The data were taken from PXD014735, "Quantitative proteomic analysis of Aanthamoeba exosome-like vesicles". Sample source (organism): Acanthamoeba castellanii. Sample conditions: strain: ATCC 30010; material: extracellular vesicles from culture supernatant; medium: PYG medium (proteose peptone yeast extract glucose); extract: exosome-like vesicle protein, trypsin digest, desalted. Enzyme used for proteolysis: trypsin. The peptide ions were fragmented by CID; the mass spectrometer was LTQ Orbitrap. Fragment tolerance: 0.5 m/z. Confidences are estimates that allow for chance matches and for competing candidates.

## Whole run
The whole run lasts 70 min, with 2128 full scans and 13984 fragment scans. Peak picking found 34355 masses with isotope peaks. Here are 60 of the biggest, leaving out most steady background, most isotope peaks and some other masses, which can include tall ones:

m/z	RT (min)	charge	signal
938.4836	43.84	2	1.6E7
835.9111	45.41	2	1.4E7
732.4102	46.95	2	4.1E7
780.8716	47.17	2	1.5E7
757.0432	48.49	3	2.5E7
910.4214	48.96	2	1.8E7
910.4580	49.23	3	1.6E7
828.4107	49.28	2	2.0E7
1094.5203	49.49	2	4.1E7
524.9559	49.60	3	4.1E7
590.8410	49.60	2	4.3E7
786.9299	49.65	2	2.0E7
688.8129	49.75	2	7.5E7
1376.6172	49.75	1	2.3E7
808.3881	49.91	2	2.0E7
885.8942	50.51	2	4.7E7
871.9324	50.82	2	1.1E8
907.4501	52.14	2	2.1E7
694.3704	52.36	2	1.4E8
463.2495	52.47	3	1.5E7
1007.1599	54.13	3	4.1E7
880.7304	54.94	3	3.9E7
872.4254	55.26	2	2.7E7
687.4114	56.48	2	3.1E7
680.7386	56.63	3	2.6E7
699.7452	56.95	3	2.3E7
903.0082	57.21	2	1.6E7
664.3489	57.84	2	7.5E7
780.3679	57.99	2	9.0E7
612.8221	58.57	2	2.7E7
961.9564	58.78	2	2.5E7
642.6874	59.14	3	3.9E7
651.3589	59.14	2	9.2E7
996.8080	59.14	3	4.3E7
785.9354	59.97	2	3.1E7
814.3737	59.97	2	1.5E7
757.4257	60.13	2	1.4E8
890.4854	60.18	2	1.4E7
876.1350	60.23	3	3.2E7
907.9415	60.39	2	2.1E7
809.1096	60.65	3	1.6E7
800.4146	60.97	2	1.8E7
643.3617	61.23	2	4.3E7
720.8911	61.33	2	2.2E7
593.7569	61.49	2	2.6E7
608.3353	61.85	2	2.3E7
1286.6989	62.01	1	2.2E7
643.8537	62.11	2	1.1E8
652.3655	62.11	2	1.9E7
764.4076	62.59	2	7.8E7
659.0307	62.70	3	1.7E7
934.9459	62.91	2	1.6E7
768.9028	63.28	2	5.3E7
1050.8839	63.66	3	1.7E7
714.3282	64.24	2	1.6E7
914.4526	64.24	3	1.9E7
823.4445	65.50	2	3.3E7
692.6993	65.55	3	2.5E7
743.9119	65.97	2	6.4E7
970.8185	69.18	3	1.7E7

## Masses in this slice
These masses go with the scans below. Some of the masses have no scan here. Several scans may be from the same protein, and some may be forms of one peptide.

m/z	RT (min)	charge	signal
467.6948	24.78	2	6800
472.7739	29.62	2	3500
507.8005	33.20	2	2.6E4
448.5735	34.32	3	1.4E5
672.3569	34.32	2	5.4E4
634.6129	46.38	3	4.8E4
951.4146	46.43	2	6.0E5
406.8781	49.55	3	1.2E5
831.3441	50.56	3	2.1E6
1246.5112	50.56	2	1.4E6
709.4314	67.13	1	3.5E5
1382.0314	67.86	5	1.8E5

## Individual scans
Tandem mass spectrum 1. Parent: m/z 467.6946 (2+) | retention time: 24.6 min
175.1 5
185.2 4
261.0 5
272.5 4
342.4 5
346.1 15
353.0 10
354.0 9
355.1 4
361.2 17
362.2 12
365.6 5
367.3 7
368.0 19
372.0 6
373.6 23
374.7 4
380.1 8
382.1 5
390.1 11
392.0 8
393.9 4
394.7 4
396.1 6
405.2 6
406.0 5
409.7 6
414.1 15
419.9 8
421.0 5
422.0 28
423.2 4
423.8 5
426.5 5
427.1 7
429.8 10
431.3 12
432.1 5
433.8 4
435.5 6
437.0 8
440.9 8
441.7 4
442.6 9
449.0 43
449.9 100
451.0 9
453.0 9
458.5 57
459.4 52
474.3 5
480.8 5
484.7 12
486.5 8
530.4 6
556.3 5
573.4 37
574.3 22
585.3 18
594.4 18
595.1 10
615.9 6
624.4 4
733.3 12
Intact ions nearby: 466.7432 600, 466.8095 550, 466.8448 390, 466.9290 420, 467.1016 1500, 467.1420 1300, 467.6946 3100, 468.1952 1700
Matched peaks:
- parent-H2O^2+, 458.5
- y4, 573.4
- y2, 361.2
- a4, 431.3
- b3, 362.2
- y5, 733.3
- y1, 175.1
- b2-NH3, 185.2
Possible identities:
- NSC(cam)PDWR, 95%

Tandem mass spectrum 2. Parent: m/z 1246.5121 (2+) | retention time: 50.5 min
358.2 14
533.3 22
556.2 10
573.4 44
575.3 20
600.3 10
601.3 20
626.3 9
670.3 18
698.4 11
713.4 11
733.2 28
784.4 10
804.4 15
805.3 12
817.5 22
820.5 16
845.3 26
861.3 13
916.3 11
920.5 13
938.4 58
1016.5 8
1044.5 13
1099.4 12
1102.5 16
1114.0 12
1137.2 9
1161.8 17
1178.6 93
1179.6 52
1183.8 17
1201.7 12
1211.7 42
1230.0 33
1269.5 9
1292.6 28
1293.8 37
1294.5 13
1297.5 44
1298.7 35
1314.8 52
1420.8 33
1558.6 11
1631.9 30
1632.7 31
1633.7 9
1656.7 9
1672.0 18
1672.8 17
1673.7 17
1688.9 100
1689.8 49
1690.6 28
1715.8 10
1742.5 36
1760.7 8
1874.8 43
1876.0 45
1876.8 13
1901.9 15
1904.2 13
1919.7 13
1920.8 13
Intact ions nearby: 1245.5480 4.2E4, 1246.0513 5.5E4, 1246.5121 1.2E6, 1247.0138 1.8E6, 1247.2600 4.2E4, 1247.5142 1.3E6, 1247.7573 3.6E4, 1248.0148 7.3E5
Against scan 1, the neutral mass is about 1557.63 Da heavier. Shared peaks include that scan's y4 and y5. Moved by the same mass: scan 1's b3 to 1919.7 (b17 here).
Matched peaks:
- y14, 1688.9
- y9, 1178.6
- y15^2+, 938.4
- y9 isotope, 1179.6
- b12, 1314.8
- y14 isotope, 1689.8
- y15 isotope, 1876.0
- y4, 573.4
- y15, 1874.8
- y11, 1420.8
- y13 isotope, 1632.7
- y13, 1631.9
- y5, 733.2
- y10, 1292.6
- y14^2+, 845.3
- y6, 820.5
- b17-H2O, 1901.9
- b7, 804.4
- y18^2+ or a10, 1044.5
- b17, 1919.7
- b17 isotope, 1920.8
- b8, 861.3
- b14, 1558.6
- b6-H2O, 600.3
Possible identities:
- C(cam)EDGGVWGPNQNPFNSC(cam)PDWR, 99%

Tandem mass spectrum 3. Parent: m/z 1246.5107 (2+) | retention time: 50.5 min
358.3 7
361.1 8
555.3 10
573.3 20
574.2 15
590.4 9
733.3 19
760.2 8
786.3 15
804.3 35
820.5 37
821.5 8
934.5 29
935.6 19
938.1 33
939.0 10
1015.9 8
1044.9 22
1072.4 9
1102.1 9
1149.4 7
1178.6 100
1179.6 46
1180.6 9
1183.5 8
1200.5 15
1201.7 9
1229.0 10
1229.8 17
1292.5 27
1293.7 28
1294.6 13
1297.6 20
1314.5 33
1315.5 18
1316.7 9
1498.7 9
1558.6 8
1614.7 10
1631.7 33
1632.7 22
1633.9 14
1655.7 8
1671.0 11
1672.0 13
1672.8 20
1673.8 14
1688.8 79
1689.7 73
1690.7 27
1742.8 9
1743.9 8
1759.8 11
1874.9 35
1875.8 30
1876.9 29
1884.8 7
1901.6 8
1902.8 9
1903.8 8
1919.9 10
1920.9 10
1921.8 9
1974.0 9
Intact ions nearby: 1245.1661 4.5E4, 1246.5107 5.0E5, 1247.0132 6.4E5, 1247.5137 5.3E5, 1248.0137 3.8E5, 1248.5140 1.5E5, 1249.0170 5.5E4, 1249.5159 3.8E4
The same precursor as scan 2 and at about the same time. Shared peaks include that scan's y5, y6, y9, y10, y13, y14, y15 and y15^2+.
Matched peaks:
- y9, 1178.6
- y14, 1688.8
- y14 isotope, 1689.7
- y9 isotope, 1179.6
- y6, 820.5
- y15, 1874.9
- b7, 804.3
- y13, 1631.7
- b12, 1314.5
- y15^2+, 938.1
- y15 isotope, 1875.8
- y7, 934.5
- y10, 1292.5
- y13 isotope, 1632.7
- y18^2+, 1044.9
- b12-NH3, 1297.6
- b15, 1672.8
- y4, 573.3
- y5, 733.3
- y7 isotope, 935.6
- b12 isotope, 1315.5
- b11, 1200.5
- b7-H2O, 786.3
- b15 isotope, 1673.8
- b16, 1759.8
- y4-H2O, 555.3
- b17, 1919.9
- y13-NH3, 1614.7
- b17 isotope, 1920.9
- y16, 1974.0
- y19^2+, 1102.1
- b11 isotope, 1201.7
- b10, 1072.4
- a6, 590.4
- b16-NH3, 1742.8
- b11-NH3, 1183.5
- b14, 1558.6
- y2, 361.1
- y6 isotope, 821.5
- b15-NH3, 1655.7
- b17-H2O, 1901.6
- y17^2+, 1015.9
- b16-NH3 isotope, 1743.9
Possible identities:
- C(cam)EDGGVWGPNQNPFNSC(cam)PDWR, 99%

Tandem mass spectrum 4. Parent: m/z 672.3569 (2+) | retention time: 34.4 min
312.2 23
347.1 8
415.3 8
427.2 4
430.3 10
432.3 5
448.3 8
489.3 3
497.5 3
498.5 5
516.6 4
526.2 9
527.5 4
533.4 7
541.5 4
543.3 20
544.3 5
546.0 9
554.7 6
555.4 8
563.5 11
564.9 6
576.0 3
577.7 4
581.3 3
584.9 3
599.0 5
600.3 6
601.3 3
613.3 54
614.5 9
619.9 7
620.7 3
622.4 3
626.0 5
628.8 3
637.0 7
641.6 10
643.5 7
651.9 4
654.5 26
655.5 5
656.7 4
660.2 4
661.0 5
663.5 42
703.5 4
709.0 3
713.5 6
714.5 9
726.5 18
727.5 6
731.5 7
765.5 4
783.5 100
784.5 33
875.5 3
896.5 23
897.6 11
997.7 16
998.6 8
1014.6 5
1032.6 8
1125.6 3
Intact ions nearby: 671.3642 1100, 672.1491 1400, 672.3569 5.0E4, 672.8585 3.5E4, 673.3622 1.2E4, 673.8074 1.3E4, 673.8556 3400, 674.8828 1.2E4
Matched peaks:
- y7, 783.5
- y5, 613.3
- parent-H2O^2+, 663.5
- y7 isotope, 784.5
- y2, 312.2
- y8, 896.5
- b5-H2O, 543.3
- y6, 726.5
- y9, 997.7
- y10^2+, 563.5
- y8 isotope, 897.6
- b4-H2O, 430.3
- y4, 526.2
- y5 isotope, 614.5
- b7-NH3, 714.5
- b4, 448.3
- b3, 347.1
- y9 isotope, 998.6
- b10, 1032.6
- a5, 533.4
- b7, 731.5
- b6-H2O, 600.3
- y6 isotope, 727.5
- b10-H2O, 1014.6
- y3, 427.2
- y7-H2O, 765.5
- y10, 1125.6
Possible identities:
- FAQTIGISVDHR, 99%

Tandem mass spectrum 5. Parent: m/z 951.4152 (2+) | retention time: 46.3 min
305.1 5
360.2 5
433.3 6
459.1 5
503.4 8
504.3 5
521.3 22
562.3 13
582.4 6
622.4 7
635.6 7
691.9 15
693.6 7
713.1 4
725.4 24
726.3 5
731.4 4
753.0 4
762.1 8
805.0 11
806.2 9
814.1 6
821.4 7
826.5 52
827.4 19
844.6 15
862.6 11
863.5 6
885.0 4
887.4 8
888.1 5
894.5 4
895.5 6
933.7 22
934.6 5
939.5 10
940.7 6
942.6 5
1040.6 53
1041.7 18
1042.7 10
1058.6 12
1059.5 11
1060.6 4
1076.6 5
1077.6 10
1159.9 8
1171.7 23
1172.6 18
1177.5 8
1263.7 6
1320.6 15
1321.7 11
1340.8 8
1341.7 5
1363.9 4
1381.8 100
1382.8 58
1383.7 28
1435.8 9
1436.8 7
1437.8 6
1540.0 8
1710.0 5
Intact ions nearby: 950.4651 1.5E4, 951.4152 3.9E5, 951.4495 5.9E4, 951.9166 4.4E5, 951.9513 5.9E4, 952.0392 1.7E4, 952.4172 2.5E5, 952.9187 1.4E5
Matched peaks:
- y11, 1381.8
- y11 isotope, 1382.8
- y8, 1040.6
- y6, 826.5
- y5, 725.4
- y9, 1171.7
- b5, 521.3
- y6 isotope, 827.4
- y8 isotope, 1041.7
- y9 isotope, 1172.6
- b8-H2O, 844.6
- y4, 562.3
- b10-H2O, 1058.6
- b8, 862.6
- y14-H2O^2+, 805.0
- y7, 939.5
- b5-H2O, 503.4
- b12, 1340.8
- b11, 1177.5
- y3, 433.3
- y14^2+, 814.1
- y7 isotope, 940.7
- b8 isotope, 863.5
- b10, 1076.6
- parent-H2O^2+, 942.6
- y5 isotope, 726.3
- b12 isotope, 1341.7
- y11-H2O, 1363.9
- y15-H2O^2+, 885.0
- b7, 731.4
Possible identities:
- DC(cam)SGTPLMTITYEEER, 99%

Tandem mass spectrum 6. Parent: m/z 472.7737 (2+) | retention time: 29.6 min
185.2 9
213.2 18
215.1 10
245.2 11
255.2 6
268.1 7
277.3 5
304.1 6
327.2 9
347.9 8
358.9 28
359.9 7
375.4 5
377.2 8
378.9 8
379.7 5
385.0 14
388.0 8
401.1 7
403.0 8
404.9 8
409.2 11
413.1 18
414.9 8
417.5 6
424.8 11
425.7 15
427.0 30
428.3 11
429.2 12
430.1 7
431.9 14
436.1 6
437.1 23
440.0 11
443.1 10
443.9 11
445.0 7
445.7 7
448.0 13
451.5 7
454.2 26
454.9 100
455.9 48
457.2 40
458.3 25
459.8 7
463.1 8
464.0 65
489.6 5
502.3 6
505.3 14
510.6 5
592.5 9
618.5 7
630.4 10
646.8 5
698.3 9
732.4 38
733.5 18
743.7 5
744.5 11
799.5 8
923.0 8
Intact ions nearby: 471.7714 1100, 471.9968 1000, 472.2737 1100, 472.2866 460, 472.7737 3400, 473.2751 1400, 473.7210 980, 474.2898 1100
Matched peaks: no ion series assigned
Possible identities: no peptide assigned

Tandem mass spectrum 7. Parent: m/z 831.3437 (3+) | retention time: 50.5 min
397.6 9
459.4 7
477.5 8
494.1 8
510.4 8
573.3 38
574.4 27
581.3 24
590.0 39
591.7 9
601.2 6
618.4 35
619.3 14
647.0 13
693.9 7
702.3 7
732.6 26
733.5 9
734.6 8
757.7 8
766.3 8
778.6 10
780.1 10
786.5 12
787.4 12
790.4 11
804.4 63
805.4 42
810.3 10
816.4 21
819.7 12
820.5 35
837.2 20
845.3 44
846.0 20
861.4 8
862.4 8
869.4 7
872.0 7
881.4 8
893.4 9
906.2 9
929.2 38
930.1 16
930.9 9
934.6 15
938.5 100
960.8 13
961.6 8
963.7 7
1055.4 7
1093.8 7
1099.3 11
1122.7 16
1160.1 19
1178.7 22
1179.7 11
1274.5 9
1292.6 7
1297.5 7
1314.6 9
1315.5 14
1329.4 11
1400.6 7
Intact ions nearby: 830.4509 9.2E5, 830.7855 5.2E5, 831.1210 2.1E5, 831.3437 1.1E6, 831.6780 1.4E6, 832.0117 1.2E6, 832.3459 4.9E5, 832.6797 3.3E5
The same neutral mass as scan 2, in a different charge state and at about the same time. The peaks in common include that scan's b7, b8, b12, y4, y6, y9, y10 and y14^2+.
Matched peaks:
- b7, 804.4
- y14^2+, 845.3
- b7 isotope, 805.4
- y9^2+, 590.0
- y4, 573.3
- y15-H2O^2+, 929.2
- b6, 618.4
- y6, 820.5
- y9, 1178.7
- y13^2+, 816.4
- b15^2+, 837.2
- y7, 934.6
- b6 isotope, 619.3
- y10^2+, 647.0
- b17^2+, 960.8
- b7-H2O, 786.5
- y9 isotope, 1179.7
- b14^2+, 780.1
- b12, 1314.6
- b8, 861.4
- y10, 1292.6
- y3-NH3, 459.4
Possible identities:
- C(cam)EDGGVWGPNQNPFNSC(cam)PDWR, 90%

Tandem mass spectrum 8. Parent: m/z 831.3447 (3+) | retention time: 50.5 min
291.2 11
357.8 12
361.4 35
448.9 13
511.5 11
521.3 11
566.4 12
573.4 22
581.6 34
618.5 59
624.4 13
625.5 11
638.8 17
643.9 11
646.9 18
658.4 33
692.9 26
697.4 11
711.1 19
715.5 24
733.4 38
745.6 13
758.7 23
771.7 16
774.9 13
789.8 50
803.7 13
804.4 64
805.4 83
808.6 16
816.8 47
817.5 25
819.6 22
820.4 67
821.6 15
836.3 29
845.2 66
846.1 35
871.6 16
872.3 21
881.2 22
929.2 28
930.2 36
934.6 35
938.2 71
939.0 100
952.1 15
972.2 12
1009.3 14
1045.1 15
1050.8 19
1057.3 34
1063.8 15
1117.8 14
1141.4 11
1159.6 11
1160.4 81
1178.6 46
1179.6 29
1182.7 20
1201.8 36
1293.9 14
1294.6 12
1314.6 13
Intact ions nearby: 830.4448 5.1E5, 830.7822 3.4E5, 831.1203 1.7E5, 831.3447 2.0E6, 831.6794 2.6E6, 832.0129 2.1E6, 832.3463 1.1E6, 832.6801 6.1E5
Same neutral mass as scan 2, in a different charge state and at about the same time. Recurring here: scan 2's b7, b12, y4, y5, y6, y9, y14^2+ and y15^2+.
Matched peaks:
- y15^2+, 938.2
- y6, 820.4
- y14^2+, 845.2
- b7, 804.4
- b6, 618.5
- y13^2+, 816.8
- y9, 1178.6
- y5, 733.4
- y7, 934.6
- y2, 361.4
- y9 isotope, 1179.6
- y4, 573.4
- y11^2+, 711.1
- y10^2+, 646.9
- b16-H2O^2+, 871.6
- y6 isotope, 821.6
- b18^2+, 1009.3
- b12, 1314.6
- b20^2+, 1159.6
- b13-H2O^2+, 697.4
Possible identities:
- C(cam)EDGGVWGPNQNPFNSC(cam)PDWR, 99%

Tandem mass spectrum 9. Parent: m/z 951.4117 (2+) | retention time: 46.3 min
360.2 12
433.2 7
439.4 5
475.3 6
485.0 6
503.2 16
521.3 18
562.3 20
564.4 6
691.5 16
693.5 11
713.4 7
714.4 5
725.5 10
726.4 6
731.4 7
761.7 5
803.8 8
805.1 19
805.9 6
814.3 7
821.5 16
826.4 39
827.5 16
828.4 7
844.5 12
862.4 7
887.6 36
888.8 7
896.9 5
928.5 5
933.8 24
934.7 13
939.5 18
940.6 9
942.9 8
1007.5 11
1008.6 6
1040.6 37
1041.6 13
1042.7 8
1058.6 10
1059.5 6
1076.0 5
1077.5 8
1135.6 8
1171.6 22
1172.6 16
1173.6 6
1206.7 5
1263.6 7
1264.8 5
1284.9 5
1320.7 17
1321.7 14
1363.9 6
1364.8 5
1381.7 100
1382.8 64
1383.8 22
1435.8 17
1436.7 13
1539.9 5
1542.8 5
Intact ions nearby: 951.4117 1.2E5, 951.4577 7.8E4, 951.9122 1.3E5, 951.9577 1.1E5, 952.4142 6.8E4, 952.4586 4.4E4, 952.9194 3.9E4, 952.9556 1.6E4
The same precursor as scan 5 and at about the same time. Recurring here: that scan's y3, y4, y5, y6, y7, y8, y9 and y11.
Matched peaks:
- y11, 1381.7
- y11 isotope, 1382.8
- y6, 826.4
- y8, 1040.6
- y9, 1171.6
- y4, 562.3
- y14-H2O^2+, 805.1
- b5, 521.3
- y7, 939.5
- y9 isotope, 1172.6
- y6 isotope, 827.5
- b5-H2O, 503.2
- y11^2+, 691.5
- y8 isotope, 1041.6
- b8-H2O, 844.5
- y5, 725.5
- b10-H2O, 1058.6
- y7 isotope, 940.6
- b8, 862.4
- b7, 731.4
- b7-H2O, 713.4
- y3, 433.2
- y5 isotope, 726.4
- y11-H2O, 1363.9
- y13, 1539.9
Possible identities:
- DC(cam)SGTPLMTITYEEER, 90%

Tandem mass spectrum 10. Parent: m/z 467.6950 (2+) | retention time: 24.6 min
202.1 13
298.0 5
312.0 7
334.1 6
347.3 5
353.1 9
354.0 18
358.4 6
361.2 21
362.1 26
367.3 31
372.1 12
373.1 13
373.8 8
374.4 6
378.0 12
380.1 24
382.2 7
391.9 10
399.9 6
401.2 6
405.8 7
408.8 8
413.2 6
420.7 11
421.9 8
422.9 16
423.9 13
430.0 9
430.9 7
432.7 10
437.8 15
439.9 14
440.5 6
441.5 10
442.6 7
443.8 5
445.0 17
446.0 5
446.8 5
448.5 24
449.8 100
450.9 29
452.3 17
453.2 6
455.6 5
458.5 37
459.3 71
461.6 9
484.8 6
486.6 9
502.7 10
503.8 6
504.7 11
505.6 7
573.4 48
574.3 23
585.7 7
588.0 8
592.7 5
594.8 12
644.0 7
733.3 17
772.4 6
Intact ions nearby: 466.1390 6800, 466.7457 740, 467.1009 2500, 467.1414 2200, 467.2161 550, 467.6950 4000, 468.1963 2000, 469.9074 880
The same precursor as scan 1 and at about the same time. Shared peaks include scan 1's b3, y2, y4 and y5.
Matched peaks:
- y4, 573.4
- parent-H2O^2+, 458.5
- y5^2+, 367.3
- b3, 362.1
- y2, 361.2
- y5, 733.3
- b2, 202.1
- a3, 334.1
Possible identities:
- NSC(cam)PDWR, 85%

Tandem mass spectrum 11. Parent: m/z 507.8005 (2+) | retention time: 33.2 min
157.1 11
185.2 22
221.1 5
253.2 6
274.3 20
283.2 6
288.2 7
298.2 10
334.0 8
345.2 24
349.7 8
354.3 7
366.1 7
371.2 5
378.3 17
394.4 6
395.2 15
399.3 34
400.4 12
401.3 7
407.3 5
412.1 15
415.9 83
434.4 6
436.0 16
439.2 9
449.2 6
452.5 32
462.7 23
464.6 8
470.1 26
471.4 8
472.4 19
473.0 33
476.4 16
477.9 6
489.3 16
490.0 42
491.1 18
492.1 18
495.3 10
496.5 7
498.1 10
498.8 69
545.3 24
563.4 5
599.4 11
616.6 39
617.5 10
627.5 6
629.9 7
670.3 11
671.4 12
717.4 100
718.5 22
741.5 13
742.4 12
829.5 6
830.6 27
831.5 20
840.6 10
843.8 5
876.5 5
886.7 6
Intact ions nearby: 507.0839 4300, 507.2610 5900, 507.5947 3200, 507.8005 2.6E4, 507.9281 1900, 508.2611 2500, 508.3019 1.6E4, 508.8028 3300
Matched peaks:
- y7, 717.4
- y8^2+, 415.9
- parent-H2O^2+, 498.8
- y6, 616.6
- b4, 399.3
- y8, 830.6
- y3, 345.2
- y5, 545.3
- y7 isotope, 718.5
- b2, 185.2
- y2, 274.3
- y9^2+, 472.4
- b8, 741.5
- b4 isotope, 400.4
- b6, 599.4
- b7, 670.3
- a2 or y1-H2O, 157.1
- b3, 298.2
- y6 isotope, 617.5
- b9, 840.6
Possible identities:
- ALITAEAAVR, 99%

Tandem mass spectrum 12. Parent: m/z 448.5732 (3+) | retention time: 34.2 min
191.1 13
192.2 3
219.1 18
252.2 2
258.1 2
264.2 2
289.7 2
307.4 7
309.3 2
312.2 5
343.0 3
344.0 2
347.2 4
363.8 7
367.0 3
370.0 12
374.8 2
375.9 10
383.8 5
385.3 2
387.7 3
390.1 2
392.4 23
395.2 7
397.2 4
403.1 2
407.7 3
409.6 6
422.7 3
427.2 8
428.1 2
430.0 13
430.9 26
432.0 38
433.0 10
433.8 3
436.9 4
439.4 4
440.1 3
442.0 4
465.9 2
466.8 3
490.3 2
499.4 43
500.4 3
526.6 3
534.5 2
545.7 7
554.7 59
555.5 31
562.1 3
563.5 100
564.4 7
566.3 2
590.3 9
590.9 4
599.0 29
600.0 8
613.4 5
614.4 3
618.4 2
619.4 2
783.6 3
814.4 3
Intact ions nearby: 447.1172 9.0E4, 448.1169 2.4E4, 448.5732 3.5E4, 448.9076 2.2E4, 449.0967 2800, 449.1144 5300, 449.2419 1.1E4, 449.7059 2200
The same neutral mass as scan 4, in a different charge state and at about the same time. Recurring here: scan 4's b3, y2, y3, y5 and y10^2+.
Matched peaks:
- y10^2+, 563.5
- y9^2+, 499.4
- y11^2+, 599.0
- y7^2+, 392.4
- b2, 219.1
- a2, 191.1
- y10-H2O^3+, 370.0
- y10^3+, 375.9
- y3, 427.2
- y6^2+, 363.8
- y5, 613.4
- y2, 312.2
- b3, 347.2
- y5 isotope, 614.4
- y3 isotope, 428.1
- b6, 618.4
Possible identities:
- FAQTIGISVDHR, 99%

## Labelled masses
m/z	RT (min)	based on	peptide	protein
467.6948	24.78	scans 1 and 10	NSC(cam)PDWR	Plexin repeat domain containing protein (L8HHK2)
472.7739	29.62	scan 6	not assigned	-
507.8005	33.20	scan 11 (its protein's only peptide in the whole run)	ALITAEAAVR	Actin bundling protein (L8GG08) (rests on one peptide)
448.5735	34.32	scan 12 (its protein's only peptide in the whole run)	FAQTIGISVDHR	60S ribosomal protein L13 (L8GVI2) (rests on one peptide)
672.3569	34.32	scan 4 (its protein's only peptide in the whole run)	FAQTIGISVDHR	60S ribosomal protein L13 (L8GVI2) (rests on one peptide)
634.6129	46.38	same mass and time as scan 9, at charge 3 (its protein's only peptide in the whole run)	DC(cam)SGTPLMTITYEEER	Uncharacterized protein (L8HDG4) (rests on one peptide)
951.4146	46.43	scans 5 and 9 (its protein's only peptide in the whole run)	DC(cam)SGTPLMTITYEEER	Uncharacterized protein (L8HDG4) (rests on one peptide)
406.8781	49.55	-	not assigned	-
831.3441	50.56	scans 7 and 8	C(cam)EDGGVWGPNQNPFNSC(cam)PDWR	Plexin repeat domain containing protein (L8HHK2)
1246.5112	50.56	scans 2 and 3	C(cam)EDGGVWGPNQNPFNSC(cam)PDWR	Plexin repeat domain containing protein (L8HHK2)
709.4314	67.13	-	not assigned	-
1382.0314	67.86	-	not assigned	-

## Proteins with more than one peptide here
- Scans 1, 2, 3, 7, 8 and 10: 2 peptides of Plexin repeat domain containing protein (ACA1_287580, L8HHK2). These scans cover residues 127-147 of its 250 residues.